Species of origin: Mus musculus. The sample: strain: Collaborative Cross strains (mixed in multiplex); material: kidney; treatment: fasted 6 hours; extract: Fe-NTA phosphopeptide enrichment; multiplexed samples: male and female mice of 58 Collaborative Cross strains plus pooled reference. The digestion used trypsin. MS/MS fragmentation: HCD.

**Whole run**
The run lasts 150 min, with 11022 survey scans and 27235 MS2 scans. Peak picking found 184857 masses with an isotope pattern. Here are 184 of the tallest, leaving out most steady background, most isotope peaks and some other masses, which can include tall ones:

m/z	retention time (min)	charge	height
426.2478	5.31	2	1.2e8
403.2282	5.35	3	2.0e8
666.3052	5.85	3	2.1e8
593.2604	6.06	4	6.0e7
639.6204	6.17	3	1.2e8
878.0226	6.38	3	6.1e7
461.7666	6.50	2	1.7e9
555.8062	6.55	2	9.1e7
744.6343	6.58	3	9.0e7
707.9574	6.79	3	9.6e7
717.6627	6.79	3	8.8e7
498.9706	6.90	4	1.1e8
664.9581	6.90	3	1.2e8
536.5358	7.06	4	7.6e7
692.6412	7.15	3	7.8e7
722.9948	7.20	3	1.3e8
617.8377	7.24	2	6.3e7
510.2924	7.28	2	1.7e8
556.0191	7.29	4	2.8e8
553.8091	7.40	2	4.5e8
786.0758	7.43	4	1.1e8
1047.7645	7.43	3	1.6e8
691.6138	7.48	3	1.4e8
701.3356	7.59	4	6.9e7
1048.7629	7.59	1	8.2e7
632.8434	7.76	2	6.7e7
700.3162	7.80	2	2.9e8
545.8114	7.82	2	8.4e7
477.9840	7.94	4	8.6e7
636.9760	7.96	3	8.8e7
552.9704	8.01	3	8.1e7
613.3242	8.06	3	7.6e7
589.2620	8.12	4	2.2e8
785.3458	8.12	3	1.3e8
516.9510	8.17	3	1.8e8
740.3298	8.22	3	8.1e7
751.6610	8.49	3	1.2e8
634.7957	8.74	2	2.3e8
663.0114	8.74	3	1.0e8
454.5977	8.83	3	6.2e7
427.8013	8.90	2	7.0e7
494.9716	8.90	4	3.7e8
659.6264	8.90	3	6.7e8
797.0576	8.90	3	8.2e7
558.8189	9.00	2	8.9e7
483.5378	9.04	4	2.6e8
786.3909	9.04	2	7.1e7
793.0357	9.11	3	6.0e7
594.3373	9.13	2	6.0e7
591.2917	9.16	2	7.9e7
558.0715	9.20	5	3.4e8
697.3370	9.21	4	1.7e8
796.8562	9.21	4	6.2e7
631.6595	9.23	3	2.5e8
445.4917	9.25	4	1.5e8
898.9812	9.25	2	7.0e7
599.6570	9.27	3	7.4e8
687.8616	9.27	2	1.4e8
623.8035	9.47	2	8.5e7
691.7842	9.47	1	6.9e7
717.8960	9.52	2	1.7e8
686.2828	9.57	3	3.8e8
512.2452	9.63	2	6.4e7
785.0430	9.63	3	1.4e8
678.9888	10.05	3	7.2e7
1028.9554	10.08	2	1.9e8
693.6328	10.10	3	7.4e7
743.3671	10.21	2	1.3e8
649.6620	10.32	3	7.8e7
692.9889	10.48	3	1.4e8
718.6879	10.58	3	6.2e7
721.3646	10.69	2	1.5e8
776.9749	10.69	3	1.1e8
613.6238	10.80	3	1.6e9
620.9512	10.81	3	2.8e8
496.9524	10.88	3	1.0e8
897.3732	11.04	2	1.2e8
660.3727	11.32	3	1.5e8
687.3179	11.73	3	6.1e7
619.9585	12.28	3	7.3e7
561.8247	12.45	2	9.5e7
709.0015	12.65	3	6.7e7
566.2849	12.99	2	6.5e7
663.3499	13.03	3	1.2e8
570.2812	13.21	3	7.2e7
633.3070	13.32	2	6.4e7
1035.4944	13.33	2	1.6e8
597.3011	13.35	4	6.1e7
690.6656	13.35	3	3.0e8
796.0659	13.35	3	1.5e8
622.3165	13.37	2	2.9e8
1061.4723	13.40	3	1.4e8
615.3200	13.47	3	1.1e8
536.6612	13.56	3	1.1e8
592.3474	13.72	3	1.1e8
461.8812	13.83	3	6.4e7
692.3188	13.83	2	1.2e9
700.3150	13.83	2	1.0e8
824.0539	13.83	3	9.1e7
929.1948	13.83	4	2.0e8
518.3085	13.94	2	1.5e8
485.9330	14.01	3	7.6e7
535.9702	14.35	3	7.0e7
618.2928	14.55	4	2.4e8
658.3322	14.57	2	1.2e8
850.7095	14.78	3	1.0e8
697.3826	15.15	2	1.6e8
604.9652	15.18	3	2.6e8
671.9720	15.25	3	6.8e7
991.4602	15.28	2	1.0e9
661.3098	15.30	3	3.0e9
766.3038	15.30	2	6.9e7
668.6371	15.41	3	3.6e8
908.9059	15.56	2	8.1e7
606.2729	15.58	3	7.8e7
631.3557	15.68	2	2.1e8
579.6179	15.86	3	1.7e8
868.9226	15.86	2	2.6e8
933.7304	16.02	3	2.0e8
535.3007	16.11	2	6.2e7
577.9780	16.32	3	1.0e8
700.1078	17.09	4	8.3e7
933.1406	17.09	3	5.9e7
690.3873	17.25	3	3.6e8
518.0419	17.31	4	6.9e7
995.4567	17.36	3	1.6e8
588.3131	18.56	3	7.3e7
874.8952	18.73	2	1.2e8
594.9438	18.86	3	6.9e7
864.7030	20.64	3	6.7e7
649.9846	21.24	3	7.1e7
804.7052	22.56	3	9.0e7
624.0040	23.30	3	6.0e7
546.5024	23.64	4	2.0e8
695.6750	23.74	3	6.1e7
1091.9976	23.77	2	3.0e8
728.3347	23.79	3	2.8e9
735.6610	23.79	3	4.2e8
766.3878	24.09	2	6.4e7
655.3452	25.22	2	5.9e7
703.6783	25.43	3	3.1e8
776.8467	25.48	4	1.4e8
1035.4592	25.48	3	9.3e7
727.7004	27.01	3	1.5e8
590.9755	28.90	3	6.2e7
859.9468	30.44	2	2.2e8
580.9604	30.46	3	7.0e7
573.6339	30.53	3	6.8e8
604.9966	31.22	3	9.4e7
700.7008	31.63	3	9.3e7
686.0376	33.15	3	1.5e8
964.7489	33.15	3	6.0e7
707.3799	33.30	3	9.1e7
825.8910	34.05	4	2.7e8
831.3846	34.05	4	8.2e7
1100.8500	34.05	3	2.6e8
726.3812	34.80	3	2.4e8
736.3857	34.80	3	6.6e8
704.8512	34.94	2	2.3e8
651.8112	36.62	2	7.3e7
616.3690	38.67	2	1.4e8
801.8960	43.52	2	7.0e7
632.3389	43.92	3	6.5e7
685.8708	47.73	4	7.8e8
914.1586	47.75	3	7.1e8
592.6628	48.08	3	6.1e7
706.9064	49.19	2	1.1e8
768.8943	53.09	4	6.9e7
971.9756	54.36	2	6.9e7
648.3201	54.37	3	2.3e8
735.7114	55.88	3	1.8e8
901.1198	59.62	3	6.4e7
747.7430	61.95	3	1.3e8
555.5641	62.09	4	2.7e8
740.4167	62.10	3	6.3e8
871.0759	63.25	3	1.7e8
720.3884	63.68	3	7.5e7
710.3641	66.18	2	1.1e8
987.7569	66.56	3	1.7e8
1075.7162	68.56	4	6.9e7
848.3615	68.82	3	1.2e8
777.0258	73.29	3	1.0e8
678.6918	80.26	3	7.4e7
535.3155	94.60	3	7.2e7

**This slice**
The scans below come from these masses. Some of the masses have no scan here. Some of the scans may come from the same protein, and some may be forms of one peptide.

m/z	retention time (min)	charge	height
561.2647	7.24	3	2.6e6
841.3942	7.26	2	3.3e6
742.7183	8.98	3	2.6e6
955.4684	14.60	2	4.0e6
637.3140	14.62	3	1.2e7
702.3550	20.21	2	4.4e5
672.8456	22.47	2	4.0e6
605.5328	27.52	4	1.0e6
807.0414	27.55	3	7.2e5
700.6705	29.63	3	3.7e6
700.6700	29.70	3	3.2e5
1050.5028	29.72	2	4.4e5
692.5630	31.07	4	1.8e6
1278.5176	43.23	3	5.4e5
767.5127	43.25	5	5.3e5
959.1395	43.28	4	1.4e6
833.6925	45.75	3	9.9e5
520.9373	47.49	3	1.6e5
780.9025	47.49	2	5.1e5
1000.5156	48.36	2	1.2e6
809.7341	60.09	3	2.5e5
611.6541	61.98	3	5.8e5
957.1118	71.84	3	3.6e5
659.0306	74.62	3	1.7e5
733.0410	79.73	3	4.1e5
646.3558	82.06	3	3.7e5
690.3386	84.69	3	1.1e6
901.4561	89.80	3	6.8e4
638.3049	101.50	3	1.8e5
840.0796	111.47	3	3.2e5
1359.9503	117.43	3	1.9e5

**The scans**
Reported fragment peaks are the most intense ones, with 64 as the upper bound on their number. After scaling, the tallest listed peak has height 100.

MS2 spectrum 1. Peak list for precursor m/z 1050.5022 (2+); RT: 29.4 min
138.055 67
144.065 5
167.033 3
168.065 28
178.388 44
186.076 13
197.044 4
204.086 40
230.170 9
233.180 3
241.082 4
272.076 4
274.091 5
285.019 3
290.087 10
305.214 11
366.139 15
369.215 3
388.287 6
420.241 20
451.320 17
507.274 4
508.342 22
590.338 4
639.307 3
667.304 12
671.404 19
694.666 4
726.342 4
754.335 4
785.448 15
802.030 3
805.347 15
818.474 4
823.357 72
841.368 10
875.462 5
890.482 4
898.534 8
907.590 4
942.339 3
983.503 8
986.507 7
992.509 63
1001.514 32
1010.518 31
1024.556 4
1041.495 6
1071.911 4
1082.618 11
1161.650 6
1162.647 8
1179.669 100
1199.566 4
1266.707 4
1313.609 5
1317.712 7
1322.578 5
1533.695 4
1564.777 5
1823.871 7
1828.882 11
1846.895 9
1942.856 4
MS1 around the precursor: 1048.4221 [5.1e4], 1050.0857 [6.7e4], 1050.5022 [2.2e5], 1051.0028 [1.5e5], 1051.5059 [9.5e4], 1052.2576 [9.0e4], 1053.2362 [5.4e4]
Match: [TMTpro]-DSC[Carbamidomethyl]SS[Phospho]PPSLNYGK[TMTpro]
ID confidence: fairly confident, 90%
Runners-up: [TMTpro]-DSC[Carbamidomethyl]S[Phospho]SPPSLNYGK[TMTpro] (doubtful, 5%)
The site of the modification is ambiguous.
Identified fragments, assuming the first: cleaved tag (305.214), b1+ (420.241), y1+ (451.320), b2+ (507.274), y2+ (508.342), y8++ (590.338), a3+ (639.307), b3+ (667.304), y3+ (671.404), a4+ (726.342), b4+ (754.335), y4+ (785.448), b5-H3PO4+ (823.357), y5+ (898.534), precursor-H3PO4++ (1001.514), precursor-H2O++ (1041.495), y7+ (1082.618), y8-H2O+ (1161.650), y8-NH3+ (1162.647), y8+ (1179.669)

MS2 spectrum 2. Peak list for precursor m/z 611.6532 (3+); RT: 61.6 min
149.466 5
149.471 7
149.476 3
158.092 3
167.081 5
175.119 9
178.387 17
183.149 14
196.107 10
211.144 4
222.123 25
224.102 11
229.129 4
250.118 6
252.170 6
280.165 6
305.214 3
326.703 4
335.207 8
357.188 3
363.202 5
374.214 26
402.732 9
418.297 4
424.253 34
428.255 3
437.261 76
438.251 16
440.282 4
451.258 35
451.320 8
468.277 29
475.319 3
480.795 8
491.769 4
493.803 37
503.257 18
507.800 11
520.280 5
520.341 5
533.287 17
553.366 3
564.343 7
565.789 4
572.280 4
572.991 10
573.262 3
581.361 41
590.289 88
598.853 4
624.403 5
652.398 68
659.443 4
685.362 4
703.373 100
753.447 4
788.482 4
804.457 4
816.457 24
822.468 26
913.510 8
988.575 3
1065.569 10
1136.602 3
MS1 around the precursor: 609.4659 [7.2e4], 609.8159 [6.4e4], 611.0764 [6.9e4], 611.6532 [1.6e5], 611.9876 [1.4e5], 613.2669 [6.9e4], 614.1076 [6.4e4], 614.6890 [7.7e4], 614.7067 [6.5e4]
Match: [TMTpro]-YLATS[Phospho]PILSEGAAR
ID confidence: confident, 99%
Identified fragments: y1-NH3+ (158.092), y1+ (175.119), int PI-CO (183.149), int PI (211.144), y2-NH3+ (229.129), cleaved tag (305.214), y4-NH3+ (357.188), y4+ (374.214), a1+ (440.282), b1+ (468.277), y10-H3PO4++ (491.769), y5+ (503.257), a2+ (553.366), y6-H2O+ (572.280), y6-NH3+ (573.262), b2+ (581.361), y6+ (590.289), a3+ (624.403), b3+ (652.398), y7-H2O+ (685.362), y7+ (703.373), b4+ (753.447), y8+ (816.457), b5-H3PO4+ (822.468), y9+ (913.510)

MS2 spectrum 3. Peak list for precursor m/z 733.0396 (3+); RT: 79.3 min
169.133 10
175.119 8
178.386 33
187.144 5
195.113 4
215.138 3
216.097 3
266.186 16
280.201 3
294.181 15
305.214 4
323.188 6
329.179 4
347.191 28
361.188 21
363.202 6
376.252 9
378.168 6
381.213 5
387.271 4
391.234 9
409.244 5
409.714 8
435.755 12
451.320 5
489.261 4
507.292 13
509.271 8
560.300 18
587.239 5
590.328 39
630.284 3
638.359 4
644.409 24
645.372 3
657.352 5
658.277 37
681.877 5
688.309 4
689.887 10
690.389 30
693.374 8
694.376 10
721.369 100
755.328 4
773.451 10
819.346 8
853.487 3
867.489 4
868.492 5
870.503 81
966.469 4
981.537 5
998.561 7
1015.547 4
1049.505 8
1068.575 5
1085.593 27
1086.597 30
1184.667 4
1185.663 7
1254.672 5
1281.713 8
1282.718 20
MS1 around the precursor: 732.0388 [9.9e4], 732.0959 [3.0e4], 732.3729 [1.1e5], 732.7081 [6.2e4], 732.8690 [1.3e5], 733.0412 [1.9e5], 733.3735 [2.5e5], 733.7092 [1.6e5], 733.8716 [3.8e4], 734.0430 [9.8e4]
Match: [TMTpro]-AMT[Phospho]MPPVSQPEGSIVLR
ID confidence: confident, 99%
Identified fragments: y1+ (175.119), int PP (195.113), int SQ (216.097), int PPV (294.181), cleaved tag (305.214), b1+ (376.252), int PPVS (381.213), y3+ (387.271), y8++ (435.755), b2+ (507.292), int PPVSQ (509.271), b3-H3PO4+ (590.328), y6+ (644.409), b3+ (688.309), y13++ (689.887), b4-H3PO4+ (721.369), y7+ (773.451), b4+ (819.346), y8+ (870.503), y9-NH3+ (981.537), y9+ (998.561), y10-NH3+ (1068.575), y10+ (1085.593), y10+ M+1 (1086.597), y11+ (1184.667), y12+ (1281.713)

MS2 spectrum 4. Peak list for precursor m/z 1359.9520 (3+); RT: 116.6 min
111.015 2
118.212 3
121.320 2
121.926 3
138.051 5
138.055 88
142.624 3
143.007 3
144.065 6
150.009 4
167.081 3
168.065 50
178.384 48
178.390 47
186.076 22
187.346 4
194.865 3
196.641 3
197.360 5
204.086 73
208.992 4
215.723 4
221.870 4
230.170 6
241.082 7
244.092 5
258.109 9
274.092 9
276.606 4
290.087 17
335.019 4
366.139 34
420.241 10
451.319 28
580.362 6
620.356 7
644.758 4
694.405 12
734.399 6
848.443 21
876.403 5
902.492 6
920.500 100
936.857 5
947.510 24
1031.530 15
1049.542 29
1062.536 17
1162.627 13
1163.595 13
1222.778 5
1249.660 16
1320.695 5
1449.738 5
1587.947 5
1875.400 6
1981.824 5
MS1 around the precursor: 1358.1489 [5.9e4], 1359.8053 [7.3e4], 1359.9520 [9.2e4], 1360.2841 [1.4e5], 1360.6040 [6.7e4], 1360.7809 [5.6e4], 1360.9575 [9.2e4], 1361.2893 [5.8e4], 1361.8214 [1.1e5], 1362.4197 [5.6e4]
Match: [TMTpro]-DTVNNVDTSS[Phospho]SDFTMLQEMEEASLEPENEK[TMTpro]
ID confidence: doubtful, 30%
Runners-up: [TMTpro]-DTVNNVDTS[Phospho]SSDFTMLQEMEEASLEPENEK[TMTpro] (doubtful, 30%); [TMTpro]-DTVNNVDTSSS[Phospho]DFTMLQEMEEASLEPENEK[TMTpro] (doubtful, 25%); [TMTpro]-DTVNNVDTSSSDFT[Phospho]MLQEMEEASLEPENEK[TMTpro] (doubtful, 10%)
The site of the modification is ambiguous.
Identified fragments, assuming the first: b1+ (420.241), y1+ (451.319), y2+ (580.362), b3+ (620.356), y3+ (694.405), b4+ (734.399), b5+ (848.443), y5-H2O+ (902.492), y5+ (920.500), b6+ (947.510), y6-H2O+ (1031.530), y6+ (1049.542), b7+ (1062.536), y7+ (1162.627), b8+ (1163.595), y8+ (1249.660), y9+ (1320.695), y10+ (1449.738)

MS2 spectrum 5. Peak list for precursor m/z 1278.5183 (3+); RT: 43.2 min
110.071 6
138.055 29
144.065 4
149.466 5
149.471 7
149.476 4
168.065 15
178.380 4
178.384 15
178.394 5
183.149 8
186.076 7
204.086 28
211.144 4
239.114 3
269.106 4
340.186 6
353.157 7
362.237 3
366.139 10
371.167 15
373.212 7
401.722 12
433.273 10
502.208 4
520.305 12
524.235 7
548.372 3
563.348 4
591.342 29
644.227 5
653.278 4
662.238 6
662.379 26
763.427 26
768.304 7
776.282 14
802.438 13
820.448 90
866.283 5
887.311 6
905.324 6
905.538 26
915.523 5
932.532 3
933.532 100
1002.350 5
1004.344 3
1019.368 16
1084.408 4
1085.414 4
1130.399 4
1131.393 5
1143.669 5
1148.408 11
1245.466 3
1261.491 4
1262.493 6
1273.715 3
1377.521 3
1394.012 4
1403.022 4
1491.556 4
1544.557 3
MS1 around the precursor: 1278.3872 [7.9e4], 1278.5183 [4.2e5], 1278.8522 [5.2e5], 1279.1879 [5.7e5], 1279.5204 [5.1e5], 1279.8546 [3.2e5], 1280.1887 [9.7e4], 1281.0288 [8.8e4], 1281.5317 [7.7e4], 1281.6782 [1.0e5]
Match: [TMTpro]-GASAATGIPLES[Phospho]DEDSNDNDNDLENENC[Carbamidomethyl]MHTN
ID confidence: fairly confident, 95%
Identified fragments: immonium H (110.071), int IP-CO (183.149), int IP (211.144), int HT (239.114), int MH (269.106), int PLE (340.186), y3-H2O+ (353.157), b1+ (362.237), y3+ (371.167), b2+ (433.273), y4+ (502.208), b3+ (520.305), a4+ (563.348), b4+ (591.342), y5-H2O+ (644.227), y5+ (662.238), b5+ (662.379), b6+ (763.427), y6+ (776.282), b7-H2O+ (802.438), b7+ (820.448), y7-H2O+ (887.311), y7+ (905.324), a8+ (905.538), b8-H2O+ (915.523), b8+ (933.532), y8+ (1019.368), y9-H2O+ (1130.399), y9-NH3+ (1131.393), b10+ (1143.669), y9+ (1148.408), y10+ (1261.491), y10+ M+1 (1262.493)

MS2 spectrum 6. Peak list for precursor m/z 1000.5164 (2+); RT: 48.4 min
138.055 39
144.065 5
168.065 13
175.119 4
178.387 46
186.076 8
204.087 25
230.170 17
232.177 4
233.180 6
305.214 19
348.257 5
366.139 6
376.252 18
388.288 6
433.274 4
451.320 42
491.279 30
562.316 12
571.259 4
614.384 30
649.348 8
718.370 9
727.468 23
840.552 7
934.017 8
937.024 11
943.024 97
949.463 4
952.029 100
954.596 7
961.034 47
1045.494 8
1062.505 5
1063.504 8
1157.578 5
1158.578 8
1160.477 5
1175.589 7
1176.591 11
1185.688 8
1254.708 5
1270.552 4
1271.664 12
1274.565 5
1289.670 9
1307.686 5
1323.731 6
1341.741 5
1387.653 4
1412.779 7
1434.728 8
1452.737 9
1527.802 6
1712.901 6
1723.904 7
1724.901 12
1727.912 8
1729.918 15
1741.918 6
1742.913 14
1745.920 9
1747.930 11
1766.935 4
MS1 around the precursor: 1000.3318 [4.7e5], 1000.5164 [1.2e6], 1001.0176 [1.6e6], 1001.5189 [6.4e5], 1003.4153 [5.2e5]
Match: [TMTpro]-ADASS[Phospho]TENILYK[TMTpro]
ID confidence: leaning, 70%
Runners-up: [TMTpro]-ADASST[Phospho]ENILYK[TMTpro] (doubtful, 20%); [TMTpro]-ADAS[Phospho]STENILYK[TMTpro] (doubtful, 10%)
The site of the modification is ambiguous.
Identified fragments, assuming the first: cleaved tag (305.214), a1+ (348.257), b1+ (376.252), y1+ (451.320), b2+ (491.279), b3+ (562.316), y2+ (614.384), b4+ (649.348), b5-H3PO4+ (718.370), y3+ (727.468), y4+ (840.552), y5+ (954.596), b8-H3PO4+ (1062.505), b8+ (1160.477), b9-H3PO4+ (1175.589)

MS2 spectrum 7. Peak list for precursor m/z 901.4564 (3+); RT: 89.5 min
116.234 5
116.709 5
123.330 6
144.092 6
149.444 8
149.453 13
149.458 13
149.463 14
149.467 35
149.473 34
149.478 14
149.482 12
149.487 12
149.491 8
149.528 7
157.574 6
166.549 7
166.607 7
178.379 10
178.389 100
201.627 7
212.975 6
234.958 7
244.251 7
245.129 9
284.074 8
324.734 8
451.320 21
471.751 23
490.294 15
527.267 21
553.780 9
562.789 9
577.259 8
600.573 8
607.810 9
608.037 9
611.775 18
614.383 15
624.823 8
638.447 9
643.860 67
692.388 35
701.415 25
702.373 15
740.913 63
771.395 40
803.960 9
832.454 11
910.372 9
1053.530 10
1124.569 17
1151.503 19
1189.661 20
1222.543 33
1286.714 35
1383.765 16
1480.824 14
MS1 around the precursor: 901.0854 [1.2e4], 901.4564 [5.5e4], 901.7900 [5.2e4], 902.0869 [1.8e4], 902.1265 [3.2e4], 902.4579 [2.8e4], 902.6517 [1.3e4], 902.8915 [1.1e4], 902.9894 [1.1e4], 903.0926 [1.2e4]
Match: [TMTpro]-QGPDS[Phospho]PGQAPPPPFLMSYK[TMTpro]
ID confidence: confident, 99%
Identified fragments: int PF (245.129), y1+ (451.320), b2+ (490.294), y2+ (614.383), y8++ (643.860), y9++ (692.388), y3+ (701.415), b4+ (702.373), y10++ (740.913), b5-H3PO4+ (771.395), y4+ (832.454), b8-H3PO4+ (1053.530), b9-H3PO4+ (1124.569), b8+ (1151.503), y7+ (1189.661), b9+ (1222.543), y8+ (1286.714), y9+ (1383.765), y10+ (1480.824)

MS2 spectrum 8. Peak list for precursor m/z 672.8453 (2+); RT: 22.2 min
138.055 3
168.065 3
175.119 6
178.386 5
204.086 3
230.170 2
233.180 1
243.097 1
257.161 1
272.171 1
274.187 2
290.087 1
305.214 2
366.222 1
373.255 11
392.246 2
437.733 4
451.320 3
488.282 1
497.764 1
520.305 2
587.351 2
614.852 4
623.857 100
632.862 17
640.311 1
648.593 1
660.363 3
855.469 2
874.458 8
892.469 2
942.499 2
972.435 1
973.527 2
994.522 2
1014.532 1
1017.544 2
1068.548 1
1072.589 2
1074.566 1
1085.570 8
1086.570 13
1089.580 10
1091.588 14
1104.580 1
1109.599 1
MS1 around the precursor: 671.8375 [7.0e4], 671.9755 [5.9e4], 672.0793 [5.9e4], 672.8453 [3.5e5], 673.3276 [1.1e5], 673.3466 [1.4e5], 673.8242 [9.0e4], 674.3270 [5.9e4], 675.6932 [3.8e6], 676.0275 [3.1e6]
Match: [TMTpro]-SGAAS[Phospho]VDVVR
ID confidence: confident, 99%
Identified fragments: y1+ (175.119), y2-NH3+ (257.161), y2+ (274.187), cleaved tag (305.214), y3+ (373.255), b1+ (392.246), y4+ (488.282), b3+ (520.305), y5+ (587.351), precursor-H3PO4++ (623.857), b5-H3PO4+ (660.363), y9-H3PO4+ (855.469), b7-H3PO4+ (874.458), b7+ (972.435), b8-H3PO4+ (973.527), b9-H3PO4+ (1072.589)

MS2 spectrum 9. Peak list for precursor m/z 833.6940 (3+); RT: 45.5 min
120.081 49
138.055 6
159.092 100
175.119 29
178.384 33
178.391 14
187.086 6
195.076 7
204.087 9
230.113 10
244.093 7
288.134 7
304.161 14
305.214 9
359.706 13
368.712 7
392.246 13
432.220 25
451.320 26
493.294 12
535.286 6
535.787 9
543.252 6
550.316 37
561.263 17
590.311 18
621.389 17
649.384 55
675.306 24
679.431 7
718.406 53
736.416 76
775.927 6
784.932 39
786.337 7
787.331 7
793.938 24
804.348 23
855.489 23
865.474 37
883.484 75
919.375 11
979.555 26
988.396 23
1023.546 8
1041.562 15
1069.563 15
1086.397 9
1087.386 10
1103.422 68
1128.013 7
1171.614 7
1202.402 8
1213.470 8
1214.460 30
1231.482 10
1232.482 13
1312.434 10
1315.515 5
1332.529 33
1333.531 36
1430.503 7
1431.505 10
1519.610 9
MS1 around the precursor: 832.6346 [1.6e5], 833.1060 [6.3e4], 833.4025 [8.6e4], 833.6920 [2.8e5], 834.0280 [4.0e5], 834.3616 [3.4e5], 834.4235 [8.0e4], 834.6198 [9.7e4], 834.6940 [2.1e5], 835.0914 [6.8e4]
Match: [TMTpro]-STGVSFWTQDS[Phospho]DENEQER
ID confidence: confident, 99%
Identified fragments: immonium F (120.081), immonium W (159.092), y1+ (175.119), int TQ (230.113), int QD (244.093), int WT (288.134), y2+ (304.161), cleaved tag (305.214), b1+ (392.246), y3+ (432.220), b2+ (493.294), y4-H2O+ (543.252), b3+ (550.316), y4+ (561.263), a4+ (621.389), b4+ (649.384), y5+ (675.306), b5-H2O+ (718.406), b5+ (736.416), y6-H2O+ (786.337), y6-H2O+ M+1 (787.331), y6+ (804.348), a6+ (855.489), b6-H2O+ (865.474), b6+ (883.484), y7+ (919.375), y8-H3PO4+ (988.396), a7+ (1041.562), b7+ (1069.563), y9-H3PO4+ (1103.422), y10-H3PO4+ (1231.482), y10-H3PO4+ M+1 (1232.482), y10-NH3+ (1312.434), y11-H3PO4+ (1332.529), y11-H3PO4+ M+1 (1333.531), y11+ (1430.503), y11+ M+1 (1431.505)

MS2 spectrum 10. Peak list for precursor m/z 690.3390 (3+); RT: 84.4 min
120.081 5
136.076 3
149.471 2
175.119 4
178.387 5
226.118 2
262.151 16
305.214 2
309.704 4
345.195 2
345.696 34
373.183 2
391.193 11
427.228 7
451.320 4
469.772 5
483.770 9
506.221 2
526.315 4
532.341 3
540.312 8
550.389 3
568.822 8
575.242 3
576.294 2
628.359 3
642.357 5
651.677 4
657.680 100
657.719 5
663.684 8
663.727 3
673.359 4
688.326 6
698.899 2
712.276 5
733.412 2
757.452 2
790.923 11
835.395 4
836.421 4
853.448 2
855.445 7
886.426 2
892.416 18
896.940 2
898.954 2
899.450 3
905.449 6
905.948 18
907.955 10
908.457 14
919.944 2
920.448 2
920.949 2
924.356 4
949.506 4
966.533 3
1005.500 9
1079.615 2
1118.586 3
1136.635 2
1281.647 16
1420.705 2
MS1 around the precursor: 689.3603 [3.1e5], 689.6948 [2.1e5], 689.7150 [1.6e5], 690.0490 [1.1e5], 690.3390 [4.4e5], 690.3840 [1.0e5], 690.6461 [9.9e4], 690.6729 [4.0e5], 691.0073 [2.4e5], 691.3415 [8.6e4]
Match: [TMTpro]-RNDYLLGFLS[Phospho]DESR
ID confidence: confident, 99%
Identified fragments: immonium F (120.081), immonium Y (136.076), y1+ (175.119), y2+ (262.151), cleaved tag (305.214), b3++ (345.696), y3-H2O+ (373.183), y3+ (391.193), b4++ (427.228), b5++ (483.770), y4+ (506.221), b6++ (540.312), b7++ (568.822), y5-H3PO4+ (575.242), b8++ (642.357), precursor-H3PO4+++ (657.680), b3-NH3+ (673.359), y6-H3PO4+ (688.326), b9++ (698.899), b10-H3PO4++ (733.412), b11-H3PO4++ (790.923), y7-H3PO4+ (835.395), b4-NH3+ (836.421), b4+ (853.448), b12-H3PO4++ (855.445), y8-H3PO4+ (892.416), b13-H3PO4++ (898.954), b13-H3PO4++ M+1 (899.450), b5-NH3+ (949.506), b5+ (966.533), y9-H3PO4+ (1005.500), b6+ (1079.615), b7+ (1136.635), y11-H3PO4+ (1281.647)

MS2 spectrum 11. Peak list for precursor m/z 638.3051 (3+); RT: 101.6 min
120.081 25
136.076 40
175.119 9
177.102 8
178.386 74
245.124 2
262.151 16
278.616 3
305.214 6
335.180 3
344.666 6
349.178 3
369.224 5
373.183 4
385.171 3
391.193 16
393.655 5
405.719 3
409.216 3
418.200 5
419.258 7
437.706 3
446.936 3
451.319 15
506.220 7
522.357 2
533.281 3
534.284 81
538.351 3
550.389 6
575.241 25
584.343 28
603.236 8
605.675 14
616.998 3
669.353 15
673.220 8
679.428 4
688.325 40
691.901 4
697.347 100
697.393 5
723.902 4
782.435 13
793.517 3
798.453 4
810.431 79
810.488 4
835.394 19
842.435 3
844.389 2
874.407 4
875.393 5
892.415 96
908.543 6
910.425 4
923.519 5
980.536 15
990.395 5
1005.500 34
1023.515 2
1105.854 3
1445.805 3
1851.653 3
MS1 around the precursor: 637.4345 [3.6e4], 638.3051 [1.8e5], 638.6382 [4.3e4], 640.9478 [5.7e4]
Against scan 10, this peptide measures about 156.10 Da lighter. The peaks in common include scan 10's y1+, y2+, y3+ and y4+. Moved by the same mass: that scan's b4+ to 697.347 (b3+ here), b5+ to 810.431 (b4+ here), b6+ to 923.519 (b5+ here), b7+ to 980.536 (b6+ here).
Match: [TMTpro]-NDYLLGFLS[Phospho]DESR
ID confidence: confident, 99%
Identified fragments: immonium F (120.081), immonium Y (136.076), y1+ (175.119), y2-NH3+ (245.124), y2+ (262.151), cleaved tag (305.214), y6-H3PO4++ (344.666), y3-H2O+ (373.183), y3+ (391.193), y6++ (393.655), y7-H3PO4++ (418.200), b1+ (419.258), y4+ (506.220), b2+ (534.284), y5-H3PO4+ (575.241), a3+ (669.353), y5+ (673.220), y6-H3PO4+ (688.325), b3+ (697.347), a4+ (782.435), b4+ (810.431), y7-H3PO4+ (835.394), y8-H3PO4+ (892.415), b5+ (923.519), b6+ (980.536), y8+ (990.395), y9-H3PO4+ (1005.500)

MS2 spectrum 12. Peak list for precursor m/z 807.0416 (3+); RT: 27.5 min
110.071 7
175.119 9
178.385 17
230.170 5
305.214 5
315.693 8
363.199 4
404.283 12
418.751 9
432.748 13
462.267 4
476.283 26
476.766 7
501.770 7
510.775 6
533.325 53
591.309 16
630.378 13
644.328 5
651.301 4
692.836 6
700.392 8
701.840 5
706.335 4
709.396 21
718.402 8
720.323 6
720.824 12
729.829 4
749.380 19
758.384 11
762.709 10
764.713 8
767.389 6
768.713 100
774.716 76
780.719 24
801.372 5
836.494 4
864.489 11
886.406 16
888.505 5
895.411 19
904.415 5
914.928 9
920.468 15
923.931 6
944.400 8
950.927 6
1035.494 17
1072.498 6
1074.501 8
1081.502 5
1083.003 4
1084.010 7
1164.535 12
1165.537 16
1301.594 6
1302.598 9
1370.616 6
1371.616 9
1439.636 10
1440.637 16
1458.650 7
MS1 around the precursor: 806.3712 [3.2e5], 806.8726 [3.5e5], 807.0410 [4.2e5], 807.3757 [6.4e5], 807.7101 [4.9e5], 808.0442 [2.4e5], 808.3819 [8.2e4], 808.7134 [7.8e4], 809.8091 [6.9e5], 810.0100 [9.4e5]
Match: [TMTpro]-VEPPHSS[Phospho]HEDLTDDLSTR
ID confidence: leaning, 75%
Runners-up: [TMTpro]-VEPPHS[Phospho]SHEDLTDDLSTR (doubtful, 25%)
The site of the modification is ambiguous.
Identified fragments, assuming the first: immonium H (110.071), y1+ (175.119), cleaved tag (305.214), y3+ (363.199), b1+ (404.283), b5++ (432.748), y4+ (476.283), b7-H3PO4++ (510.775), b2+ (533.325), y5+ (591.309), b3+ (630.378), y11++ (651.301), y6+ (706.335), precursor-NH3+++ (801.372), a5+ (836.494), b5+ (864.489), y8+ (920.468), y9+ (1035.494), y10+ (1164.535), y10+ M+1 (1165.537), y11+ (1301.594), y12-H3PO4+ (1370.616), y12-H3PO4+ M+1 (1371.616)

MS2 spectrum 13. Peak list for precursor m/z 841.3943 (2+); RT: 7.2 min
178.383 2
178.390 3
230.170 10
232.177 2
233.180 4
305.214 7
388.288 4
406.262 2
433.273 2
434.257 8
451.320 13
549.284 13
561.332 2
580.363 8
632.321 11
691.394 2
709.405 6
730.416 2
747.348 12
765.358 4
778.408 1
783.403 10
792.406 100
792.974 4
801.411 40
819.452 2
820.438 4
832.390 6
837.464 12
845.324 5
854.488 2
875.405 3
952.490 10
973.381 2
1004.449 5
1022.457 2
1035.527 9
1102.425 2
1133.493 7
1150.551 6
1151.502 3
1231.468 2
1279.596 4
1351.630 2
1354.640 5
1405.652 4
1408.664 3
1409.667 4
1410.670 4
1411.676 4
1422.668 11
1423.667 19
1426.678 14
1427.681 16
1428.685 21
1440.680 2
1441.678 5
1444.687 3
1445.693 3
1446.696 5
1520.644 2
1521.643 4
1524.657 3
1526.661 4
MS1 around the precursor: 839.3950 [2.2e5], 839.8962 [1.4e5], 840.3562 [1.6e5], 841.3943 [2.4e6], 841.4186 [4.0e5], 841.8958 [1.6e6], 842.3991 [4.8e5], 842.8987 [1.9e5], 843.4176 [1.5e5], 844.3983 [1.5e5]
Match: [TMTpro]-EDT[Phospho]DQEEK[TMTpro]
ID confidence: confident, 99%
Identified fragments: cleaved tag (305.214), a1+ (406.262), b1+ (434.257), y1+ (451.320), b2+ (549.284), y2+ (580.363), b3-H3PO4+ (632.321), y3-H2O+ (691.394), y3+ (709.405), b4-H3PO4+ (747.348), precursor-H3PO4++ (792.406), y4-H2O+ (819.452), y4-NH3+ (820.438), precursor-H2O++ (832.390), y4+ (837.464), b4+ (845.324), b5-H3PO4+ (875.405), y5+ (952.490), b5+ (973.381), b6-H3PO4+ (1004.449), y6-H3PO4+ (1035.527), b6+ (1102.425), y7-H3PO4+ (1150.551), b7+ (1231.468)

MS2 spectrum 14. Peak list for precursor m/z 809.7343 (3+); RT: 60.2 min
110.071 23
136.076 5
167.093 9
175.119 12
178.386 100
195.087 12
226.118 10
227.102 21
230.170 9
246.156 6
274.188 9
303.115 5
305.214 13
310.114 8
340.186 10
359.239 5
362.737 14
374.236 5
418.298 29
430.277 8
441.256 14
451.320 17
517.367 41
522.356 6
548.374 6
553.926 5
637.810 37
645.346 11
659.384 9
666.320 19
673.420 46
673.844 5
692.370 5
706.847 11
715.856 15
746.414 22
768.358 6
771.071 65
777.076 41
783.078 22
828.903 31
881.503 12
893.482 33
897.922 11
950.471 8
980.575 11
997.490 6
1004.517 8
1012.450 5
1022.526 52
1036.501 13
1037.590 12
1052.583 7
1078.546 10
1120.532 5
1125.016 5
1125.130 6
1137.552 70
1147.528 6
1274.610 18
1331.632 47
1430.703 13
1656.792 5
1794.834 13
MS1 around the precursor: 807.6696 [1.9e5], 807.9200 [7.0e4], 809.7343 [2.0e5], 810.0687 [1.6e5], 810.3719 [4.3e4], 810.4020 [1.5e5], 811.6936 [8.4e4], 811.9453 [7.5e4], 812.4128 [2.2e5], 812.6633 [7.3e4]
Match: [TMTpro]-LVSS[Phospho]PEVGHDEFSTQALAR
ID confidence: fairly confident, 85%
Runners-up: [TMTpro]-LVS[Phospho]SPEVGHDEFSTQALAR (doubtful, 10%)
The site of the modification is ambiguous.
Identified fragments, assuming the first: immonium H (110.071), int GH-CO (167.093), y1+ (175.119), int GH (195.087), int PE (227.102), y2+ (246.156), cleaved tag (305.214), int GHD (310.114), y3+ (359.239), b1+ (418.298), y4+ (430.277), b2+ (517.367), y11++ (637.810), y6+ (659.384), y12++ (666.320), b4-H3PO4+ (673.420), y13-H2O++ (706.847), y13++ (715.856), y7+ (746.414), precursor-H3PO4+++ (777.076), y15++ (828.903), y8+ (893.482), b15-H3PO4++ (950.471), b6+ (997.490), y9-H2O+ (1004.517), y9+ (1022.526), b7-H2O+ (1078.546), y10-NH3+ (1120.532), y10+ (1137.552), y11+ (1274.610), y12+ (1331.632), y13+ (1430.703), y15+ (1656.792)

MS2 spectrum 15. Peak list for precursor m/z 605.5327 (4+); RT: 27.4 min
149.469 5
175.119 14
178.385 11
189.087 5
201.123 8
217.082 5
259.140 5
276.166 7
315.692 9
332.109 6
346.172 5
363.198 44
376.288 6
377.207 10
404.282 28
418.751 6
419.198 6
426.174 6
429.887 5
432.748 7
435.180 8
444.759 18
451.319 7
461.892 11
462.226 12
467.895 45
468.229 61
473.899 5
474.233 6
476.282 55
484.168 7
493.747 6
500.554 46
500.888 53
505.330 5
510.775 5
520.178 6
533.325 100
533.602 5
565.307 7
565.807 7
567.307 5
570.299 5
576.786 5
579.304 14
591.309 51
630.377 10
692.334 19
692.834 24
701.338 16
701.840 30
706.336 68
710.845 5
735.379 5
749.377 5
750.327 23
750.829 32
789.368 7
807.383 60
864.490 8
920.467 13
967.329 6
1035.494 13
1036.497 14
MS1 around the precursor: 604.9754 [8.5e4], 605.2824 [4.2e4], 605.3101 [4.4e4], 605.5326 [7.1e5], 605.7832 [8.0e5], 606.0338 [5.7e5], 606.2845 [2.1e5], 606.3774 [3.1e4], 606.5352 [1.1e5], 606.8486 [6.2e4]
Match: [TMTpro]-VEPPHSS[Phospho]HEDLTDDLSTR
ID confidence: tentative, 50%
Runners-up: [TMTpro]-VEPPHS[Phospho]SHEDLTDDLSTR (tentative, 45%)
The site of the modification is ambiguous.
Identified fragments, assuming the first: y1+ (175.119), int ST (189.087), int LS (201.123), int TD (217.082), y2-NH3+ (259.140), y2+ (276.166), int TDD (332.109), y3-NH3+ (346.172), y3+ (363.198), a1+ (376.288), b1+ (404.282), b8+++ (419.198), b5++ (432.748), y4+ (476.282), b10+++ (500.554), b10+++ M+1 (500.888), a2+ (505.330), b7-H3PO4++ (510.775), b2+ (533.325), b8-H3PO4++ (579.304), y5+ (591.309), b3+ (630.377), b10-H3PO4++ (701.338), y6+ (706.336), b10++ (750.327), b10++ M+1 (750.829), y7-H2O+ (789.368), y7+ (807.383), b5+ (864.490), y8+ (920.467), y9+ (1035.494), y9+ M+1 (1036.497)

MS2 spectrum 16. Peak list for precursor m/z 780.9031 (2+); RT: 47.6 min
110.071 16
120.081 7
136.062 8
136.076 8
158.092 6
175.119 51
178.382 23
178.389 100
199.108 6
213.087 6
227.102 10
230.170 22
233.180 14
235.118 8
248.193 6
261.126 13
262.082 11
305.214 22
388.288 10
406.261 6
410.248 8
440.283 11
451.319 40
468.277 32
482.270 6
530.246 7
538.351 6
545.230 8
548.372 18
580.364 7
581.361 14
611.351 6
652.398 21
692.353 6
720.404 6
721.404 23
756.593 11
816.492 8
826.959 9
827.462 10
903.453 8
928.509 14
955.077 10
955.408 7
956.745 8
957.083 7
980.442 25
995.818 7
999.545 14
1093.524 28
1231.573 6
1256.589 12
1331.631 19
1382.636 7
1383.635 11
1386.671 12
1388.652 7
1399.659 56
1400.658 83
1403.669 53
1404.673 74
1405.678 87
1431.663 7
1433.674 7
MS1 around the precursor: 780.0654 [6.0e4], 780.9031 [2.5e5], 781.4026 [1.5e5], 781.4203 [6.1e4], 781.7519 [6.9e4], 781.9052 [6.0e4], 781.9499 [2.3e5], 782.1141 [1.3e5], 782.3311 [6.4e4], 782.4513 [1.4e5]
Match: [TMTpro]-YLAEFATGNDR
ID confidence: fairly confident, 95%
Identified fragments: immonium F (120.081), immonium Y (136.076), y1-NH3+ (158.092), y1+ (175.119), cleaved tag (305.214), a1+ (440.283), b1+ (468.277), y5-NH3+ (545.230), b2+ (581.361), b3+ (652.398), b5+ (928.509), y9+ (980.442), b6+ (999.545), y10+ (1093.524), b10+ (1386.671)

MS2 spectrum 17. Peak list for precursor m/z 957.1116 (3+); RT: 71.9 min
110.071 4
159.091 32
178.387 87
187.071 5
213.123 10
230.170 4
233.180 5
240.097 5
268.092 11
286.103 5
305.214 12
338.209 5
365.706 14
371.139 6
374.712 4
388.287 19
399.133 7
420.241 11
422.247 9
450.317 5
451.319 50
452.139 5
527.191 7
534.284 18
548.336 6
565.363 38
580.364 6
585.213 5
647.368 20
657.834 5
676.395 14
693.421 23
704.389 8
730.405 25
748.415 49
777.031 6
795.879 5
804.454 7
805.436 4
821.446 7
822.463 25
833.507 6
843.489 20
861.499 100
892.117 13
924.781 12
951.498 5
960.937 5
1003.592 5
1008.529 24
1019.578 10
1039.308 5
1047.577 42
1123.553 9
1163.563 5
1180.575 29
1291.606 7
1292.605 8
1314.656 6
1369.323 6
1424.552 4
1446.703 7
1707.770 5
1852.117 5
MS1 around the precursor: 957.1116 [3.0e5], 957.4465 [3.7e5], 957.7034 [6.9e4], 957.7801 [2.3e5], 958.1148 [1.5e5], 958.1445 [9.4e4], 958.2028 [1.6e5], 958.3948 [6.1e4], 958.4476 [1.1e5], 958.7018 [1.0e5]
Match: [TMTpro]-DNLTLWTS[Phospho]DMQGDGEEQNK[TMTpro]
ID confidence: leaning, 80%
Runners-up: [TMTpro]-DNLTLWT[Phospho]SDMQGDGEEQNK[TMTpro] (doubtful, 20%)
The site of the modification is ambiguous.
Identified fragments, assuming the first: immonium W (159.091), int GE (187.071), cleaved tag (305.214), b1+ (420.241), y1+ (451.319), b2+ (534.284), y2-NH3+ (548.336), y2+ (565.363), b3+ (647.368), y3-NH3+ (676.395), y3+ (693.421), b4-H2O+ (730.405), b4+ (748.415), y4-H2O+ (804.454), y4-NH3+ (805.436), y4+ (822.463), a5+ (833.507), b5-H2O+ (843.489), b5+ (861.499), y5+ (951.498), y6+ (1008.529), a6+ (1019.578), b6+ (1047.577), y7+ (1123.553), y8+ (1180.575), y9-NH3+ (1291.606), y9-NH3+ M+1 (1292.605)

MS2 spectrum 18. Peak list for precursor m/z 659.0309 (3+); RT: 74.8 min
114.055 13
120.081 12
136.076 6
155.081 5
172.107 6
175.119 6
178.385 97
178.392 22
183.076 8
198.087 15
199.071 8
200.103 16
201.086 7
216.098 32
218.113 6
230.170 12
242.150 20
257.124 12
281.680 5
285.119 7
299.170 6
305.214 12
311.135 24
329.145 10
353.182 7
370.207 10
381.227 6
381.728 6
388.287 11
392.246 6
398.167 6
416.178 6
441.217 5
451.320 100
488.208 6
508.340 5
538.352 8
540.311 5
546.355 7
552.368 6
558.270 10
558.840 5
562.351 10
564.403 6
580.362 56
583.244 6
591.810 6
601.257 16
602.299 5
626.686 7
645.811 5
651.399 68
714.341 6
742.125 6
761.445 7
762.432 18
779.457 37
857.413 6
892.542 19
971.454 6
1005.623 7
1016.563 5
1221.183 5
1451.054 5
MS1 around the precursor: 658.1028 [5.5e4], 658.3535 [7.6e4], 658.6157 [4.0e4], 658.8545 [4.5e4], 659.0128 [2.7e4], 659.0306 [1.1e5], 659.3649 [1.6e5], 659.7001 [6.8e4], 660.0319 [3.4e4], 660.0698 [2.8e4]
Match: [Acetyl]-ASQSQGIQQLLQAEK[TMTpro]
ID confidence: confident, 99%
Identified fragments: b1+ (114.055), int QA-CO (172.107), b2-H2O+ (183.076), int SQ-H2O (198.087), int QA (200.103), b2+ (201.086), int SQ (216.098), int IQ (242.150), int QQ (257.124), y2-H2O++ (281.680), int QGI (299.170), cleaved tag (305.214), b3-H2O+ (311.135), b3+ (329.145), int IQQ (370.207), y4-H2O++ (381.227), b4-H2O+ (398.167), b4+ (416.178), y1+ (451.320), y2-H2O+ (562.351), y2+ (580.362), b6-H2O+ (583.244), b6+ (601.257), y3+ (651.399), b7+ (714.341), y4-H2O+ (761.445), y4-NH3+ (762.432), y4+ (779.457), y5+ (892.542), y6+ (1005.623)

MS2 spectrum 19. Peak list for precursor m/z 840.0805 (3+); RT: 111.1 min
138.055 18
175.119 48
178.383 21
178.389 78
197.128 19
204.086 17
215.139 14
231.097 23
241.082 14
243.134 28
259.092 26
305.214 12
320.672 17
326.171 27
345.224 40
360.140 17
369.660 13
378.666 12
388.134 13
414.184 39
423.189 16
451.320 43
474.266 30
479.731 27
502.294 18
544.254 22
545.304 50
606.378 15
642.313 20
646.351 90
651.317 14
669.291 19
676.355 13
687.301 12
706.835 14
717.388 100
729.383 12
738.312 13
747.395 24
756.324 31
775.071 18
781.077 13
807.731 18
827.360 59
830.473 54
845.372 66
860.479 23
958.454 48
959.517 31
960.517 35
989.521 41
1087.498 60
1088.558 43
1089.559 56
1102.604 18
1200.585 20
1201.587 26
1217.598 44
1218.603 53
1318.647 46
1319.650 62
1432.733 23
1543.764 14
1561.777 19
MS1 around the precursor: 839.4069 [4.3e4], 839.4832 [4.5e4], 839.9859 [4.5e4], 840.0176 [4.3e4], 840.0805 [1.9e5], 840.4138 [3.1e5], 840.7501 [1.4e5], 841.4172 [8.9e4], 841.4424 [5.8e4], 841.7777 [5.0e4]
Match: [TMTpro]-GS[Phospho]ASSALELTEEELATAEAVR
ID confidence: confident, 98%
Identified fragments: y1+ (175.119), int LT-H2O (197.128), int LT (215.139), int TE (231.097), int EE-H2O (241.082), int LE (243.134), int EE (259.092), cleaved tag (305.214), y3+ (345.224), int TEE (360.140), int EEE (388.134), y4+ (474.266), b3-H3PO4+ (502.294), y5+ (545.304), y6+ (646.351), y12-NH3++ (651.317), b4-H2O+ (669.291), b5-H3PO4+ (676.355), b4+ (687.301), y7+ (717.388), b6-H3PO4+ (747.395), b5-H2O+ (756.324), b6-H2O+ (827.360), y8+ (830.473), b6+ (845.372), b7-H3PO4+ (860.479), b7+ (958.454), y9+ (959.517), y9+ M+1 (960.517), b8-H3PO4+ (989.521), b8+ (1087.498), y10+ (1088.558), y10+ M+1 (1089.559), b9-H3PO4+ (1102.604), b9+ (1200.585), b9+ M+1 (1201.587), y11+ (1217.598), y11+ M+1 (1218.603), y12+ (1318.647), y12+ M+1 (1319.650)

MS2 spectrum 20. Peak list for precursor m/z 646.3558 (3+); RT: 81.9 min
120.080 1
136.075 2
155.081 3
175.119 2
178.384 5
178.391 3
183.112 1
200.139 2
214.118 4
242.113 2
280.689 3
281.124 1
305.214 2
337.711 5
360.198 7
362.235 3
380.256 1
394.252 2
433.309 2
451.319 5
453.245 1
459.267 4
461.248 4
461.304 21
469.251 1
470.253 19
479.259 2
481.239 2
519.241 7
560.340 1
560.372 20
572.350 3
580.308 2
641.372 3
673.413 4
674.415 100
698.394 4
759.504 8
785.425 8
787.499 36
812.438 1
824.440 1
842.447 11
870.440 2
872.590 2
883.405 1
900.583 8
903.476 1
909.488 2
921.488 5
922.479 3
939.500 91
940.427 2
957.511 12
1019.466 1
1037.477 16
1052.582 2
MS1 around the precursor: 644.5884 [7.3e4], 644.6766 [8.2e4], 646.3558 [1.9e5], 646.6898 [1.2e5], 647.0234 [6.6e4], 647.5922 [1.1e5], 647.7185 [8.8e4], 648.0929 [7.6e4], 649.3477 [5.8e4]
Match: [TMTpro]-GVVNILPGSGS[Phospho]LVGQR
ID confidence: fairly confident, 95%
Identified fragments: int PG (155.081), y1+ (175.119), int VN (214.118), int PGS (242.113), cleaved tag (305.214), y3+ (360.198), b1+ (362.235), a2+ (433.309), y4+ (459.267), b2+ (461.304), y10-H3PO4++ (470.253), y10++ (519.241), b3+ (560.372), y5+ (572.350), y6-H3PO4+ (641.372), b4+ (674.415), y7-H3PO4+ (698.394), a5+ (759.504), y8-H3PO4+ (785.425), b5+ (787.499), y9-H3PO4+ (842.447), a6+ (872.590), y8+ (883.405), b6+ (900.583), y10-H3PO4+ (939.500), y9+ (940.427), y10-H2O+ (1019.466), y10+ (1037.477), y11-H3PO4+ (1052.582)

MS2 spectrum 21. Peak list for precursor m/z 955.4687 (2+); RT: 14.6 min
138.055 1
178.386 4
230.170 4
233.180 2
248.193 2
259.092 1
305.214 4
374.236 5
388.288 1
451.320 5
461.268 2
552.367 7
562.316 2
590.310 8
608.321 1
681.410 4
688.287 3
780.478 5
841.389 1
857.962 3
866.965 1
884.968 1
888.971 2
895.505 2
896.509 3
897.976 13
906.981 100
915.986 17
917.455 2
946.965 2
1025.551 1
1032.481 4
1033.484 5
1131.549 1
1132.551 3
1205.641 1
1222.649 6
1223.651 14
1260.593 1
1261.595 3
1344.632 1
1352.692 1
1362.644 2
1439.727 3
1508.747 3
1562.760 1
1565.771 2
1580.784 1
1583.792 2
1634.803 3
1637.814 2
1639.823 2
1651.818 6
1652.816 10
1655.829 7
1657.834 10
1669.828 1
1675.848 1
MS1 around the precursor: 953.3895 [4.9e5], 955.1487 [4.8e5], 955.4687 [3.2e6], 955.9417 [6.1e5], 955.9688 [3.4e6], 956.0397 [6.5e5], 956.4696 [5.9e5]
Match: [TMTpro]-S[Phospho]SEPTEDVETK[TMTpro]
ID confidence: fairly confident, 90%
Runners-up: [TMTpro]-SS[Phospho]EPTEDVETK[TMTpro] (doubtful, 5%)
The site of the modification is ambiguous.
Identified fragments, assuming the first: cleaved tag (305.214), y1+ (451.320), b2-H3PO4+ (461.268), y2+ (552.367), b3-H3PO4+ (590.310), y3+ (681.410), b3+ (688.287), y4+ (780.478), y5+ (895.505), b6-H3PO4+ (917.455), b7-H3PO4+ (1032.481), b8-H3PO4+ (1131.549), y8+ (1222.649), b9-H3PO4+ (1260.593)

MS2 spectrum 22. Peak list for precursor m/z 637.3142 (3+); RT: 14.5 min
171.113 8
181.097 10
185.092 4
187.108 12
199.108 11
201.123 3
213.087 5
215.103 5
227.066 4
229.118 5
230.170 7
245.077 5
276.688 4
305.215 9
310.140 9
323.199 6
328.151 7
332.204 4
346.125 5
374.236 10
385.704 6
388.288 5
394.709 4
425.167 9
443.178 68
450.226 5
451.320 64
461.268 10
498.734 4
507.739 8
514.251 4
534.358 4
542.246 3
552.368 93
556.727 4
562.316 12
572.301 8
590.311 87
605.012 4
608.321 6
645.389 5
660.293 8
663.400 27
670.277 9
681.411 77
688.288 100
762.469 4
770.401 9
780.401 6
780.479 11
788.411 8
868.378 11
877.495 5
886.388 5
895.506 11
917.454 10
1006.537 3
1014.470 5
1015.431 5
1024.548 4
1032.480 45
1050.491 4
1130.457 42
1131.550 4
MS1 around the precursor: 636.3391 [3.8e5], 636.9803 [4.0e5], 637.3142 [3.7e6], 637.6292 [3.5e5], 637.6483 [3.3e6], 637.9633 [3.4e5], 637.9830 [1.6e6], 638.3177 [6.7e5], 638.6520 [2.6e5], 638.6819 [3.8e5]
The same neutral mass as scan 21, at another charge and at about the same time. Shared peaks include scan 21's b3+, y1+, y2+, y3+, y4+ and y5+.
Match: [TMTpro]-S[Phospho]SEPTEDVETK[TMTpro]
ID confidence: fairly confident, 90%
Runners-up: [TMTpro]-SS[Phospho]EPTEDVETK[TMTpro] (doubtful, 10%)
The site of the modification is ambiguous.
Identified fragments, assuming the first: int PT-CO (171.113), int PT-H2O (181.097), int DV-CO (187.108), int PT (199.108), int VE-CO (201.123), int DV (215.103), int ED-H2O (227.066), int VE (229.118), int ED (245.077), y2++ (276.688), cleaved tag (305.215), int EPT-H2O (310.140), int EPT (328.151), y3-H2O++ (332.204), int TED (346.125), int PTED (443.178), y1+ (451.320), b2-H3PO4+ (461.268), y2-H2O+ (534.358), int PTEDV (542.246), y2+ (552.368), b3-H3PO4+ (590.311), a3+ (660.293), y3-H2O+ (663.400), b3-H2O+ (670.277), y3+ (681.411), b3+ (688.288), y4-H2O+ (762.469), y4+ (780.479), b5-H3PO4+ (788.411), b5-H2O+ (868.378), y5-H2O+ (877.495), b5+ (886.388), y5+ (895.506), b6-H3PO4+ (917.454), y6-H2O+ (1006.537), b6+ (1015.431), y6+ (1024.548), b7-H3PO4+ (1032.480), b7+ (1130.457), b8-H3PO4+ (1131.550)

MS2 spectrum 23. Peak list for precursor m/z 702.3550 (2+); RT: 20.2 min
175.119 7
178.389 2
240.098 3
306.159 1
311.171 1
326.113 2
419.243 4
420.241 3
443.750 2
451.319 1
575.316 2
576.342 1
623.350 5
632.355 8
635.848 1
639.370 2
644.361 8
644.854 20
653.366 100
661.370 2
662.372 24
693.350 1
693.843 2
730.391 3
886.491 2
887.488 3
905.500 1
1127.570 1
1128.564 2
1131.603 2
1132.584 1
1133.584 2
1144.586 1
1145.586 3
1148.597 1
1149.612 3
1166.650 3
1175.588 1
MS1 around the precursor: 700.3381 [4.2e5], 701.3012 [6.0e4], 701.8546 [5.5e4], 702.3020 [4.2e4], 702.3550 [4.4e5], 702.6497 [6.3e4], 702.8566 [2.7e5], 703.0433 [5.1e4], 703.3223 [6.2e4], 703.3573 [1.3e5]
Match: [TMTpro]-DRS[Phospho]LEIMR
ID confidence: confident, 99%
Identified fragments: y1+ (175.119), y2+ (306.159), y3+ (419.243), b1+ (420.241), y7-H3PO4++ (443.750), b2+ (576.342), precursor-H3PO4++ (653.366), y5+ (661.370), precursor-H2O++ (693.350), precursor-NH3++ (693.843), y6-H3PO4+ (730.391), y7-H3PO4+ (886.491), b5-H3PO4+ (887.488)

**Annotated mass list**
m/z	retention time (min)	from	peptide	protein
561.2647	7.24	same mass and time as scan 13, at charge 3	[TMTpro]-EDT[Phospho]DQEEK[TMTpro]	Psip1
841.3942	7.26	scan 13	[TMTpro]-EDT[Phospho]DQEEK[TMTpro]	Psip1
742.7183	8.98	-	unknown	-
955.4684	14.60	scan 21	[TMTpro]-S[Phospho]SEPTEDVETK[TMTpro] (site uncertain)	Tgoln1 (or a close relative)
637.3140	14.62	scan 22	[TMTpro]-S[Phospho]SEPTEDVETK[TMTpro] (site uncertain)	Tgoln1 (or a close relative)
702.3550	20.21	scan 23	[TMTpro]-DRS[Phospho]LEIMR	Spp2
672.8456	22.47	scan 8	[TMTpro]-SGAAS[Phospho]VDVVR	Aldh1l1
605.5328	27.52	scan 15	[TMTpro]-VEPPHSS[Phospho]HEDLTDDLSTR (site uncertain)	Tmem94
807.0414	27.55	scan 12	[TMTpro]-VEPPHSS[Phospho]HEDLTDDLSTR (site uncertain)	Tmem94
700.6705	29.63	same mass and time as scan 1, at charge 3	[TMTpro]-DSC[Carbamidomethyl]SS[Phospho]PPSLNYGK[TMTpro] (site uncertain)	Shroom2
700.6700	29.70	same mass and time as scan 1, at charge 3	[TMTpro]-DSC[Carbamidomethyl]SS[Phospho]PPSLNYGK[TMTpro] (site uncertain)	Shroom2
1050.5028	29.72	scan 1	[TMTpro]-DSC[Carbamidomethyl]SS[Phospho]PPSLNYGK[TMTpro] (site uncertain)	Shroom2
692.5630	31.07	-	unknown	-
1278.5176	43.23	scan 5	[TMTpro]-GASAATGIPLES[Phospho]DEDSNDNDNDLENENC[Carbamidomethyl]MHTN	Usp15
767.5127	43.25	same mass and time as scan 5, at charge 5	[TMTpro]-GASAATGIPLES[Phospho]DEDSNDNDNDLENENC[Carbamidomethyl]MHTN	Usp15
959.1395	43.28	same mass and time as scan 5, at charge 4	[TMTpro]-GASAATGIPLES[Phospho]DEDSNDNDNDLENENC[Carbamidomethyl]MHTN	Usp15
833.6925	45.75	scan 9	[TMTpro]-STGVSFWTQDS[Phospho]DENEQER	Ppp1r12a
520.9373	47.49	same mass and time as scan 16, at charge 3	[TMTpro]-YLAEFATGNDR	Ywhae
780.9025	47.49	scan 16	[TMTpro]-YLAEFATGNDR	Ywhae
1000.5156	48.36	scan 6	[TMTpro]-ADASS[Phospho]TENILYK[TMTpro] (site uncertain)	Shroom2
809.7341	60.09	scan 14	[TMTpro]-LVSS[Phospho]PEVGHDEFSTQALAR (site uncertain)	Sptbn2
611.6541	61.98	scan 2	[TMTpro]-YLATS[Phospho]PILSEGAAR	Lpin1
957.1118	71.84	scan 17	[TMTpro]-DNLTLWTS[Phospho]DMQGDGEEQNK[TMTpro] (site uncertain)	Ywhae
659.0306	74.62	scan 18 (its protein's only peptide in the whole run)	[Acetyl]-ASQSQGIQQLLQAEK[TMTpro]	Atp6v1g1 (rests on one peptide)
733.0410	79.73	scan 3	[TMTpro]-AMT[Phospho]MPPVSQPEGSIVLR	Sptbn2
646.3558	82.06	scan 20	[TMTpro]-GVVNILPGSGS[Phospho]LVGQR	Aldh1l1
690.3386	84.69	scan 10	[TMTpro]-RNDYLLGFLS[Phospho]DESR	Spp2
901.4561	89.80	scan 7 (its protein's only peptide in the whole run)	[TMTpro]-QGPDS[Phospho]PGQAPPPPFLMSYK[TMTpro]	Kdm5a (rests on one peptide)
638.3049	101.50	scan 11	[TMTpro]-NDYLLGFLS[Phospho]DESR	Spp2
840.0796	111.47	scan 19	[TMTpro]-GS[Phospho]ASSALELTEEELATAEAVR	Aldh1l1
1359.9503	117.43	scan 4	[TMTpro]-DTVNNVDTSS[Phospho]SDFTMLQEMEEASLEPENEK[TMTpro] (site uncertain)	Safb

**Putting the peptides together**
- Scans 1 and 6: 2 peptides of Protein Shroom2 (Shroom2, A2ALU4). These scans cover residues 232-243 and 1161-1173 of its 1481 residues.
- Scans 3 and 14: 2 peptides of Spectrin beta chain (Sptbn2, Q68FG2). These scans cover residues 769-787 and 2352-2368 of its 2388 residues.
- Scans 8, 19 and 20: 3 peptides of Cytosolic 10-formyltetrahydrofolate dehydrogenase (Aldh1l1, Q8R0Y6). These scans cover residues 308-328, 350-359 and 621-636 of its 902 residues.
- Scans 10, 11 and 23: 3 peptides of Secreted phosphoprotein 24 (Spp2, Q8K1I3). These scans cover residues 153-166 and 172-179 of its 203 residues.
- Scans 16 and 17: 2 peptides of 14-3-3 protein epsilon (Ywhae, P62259). These scans cover residues 131-141 and 226-244 of its 255 residues.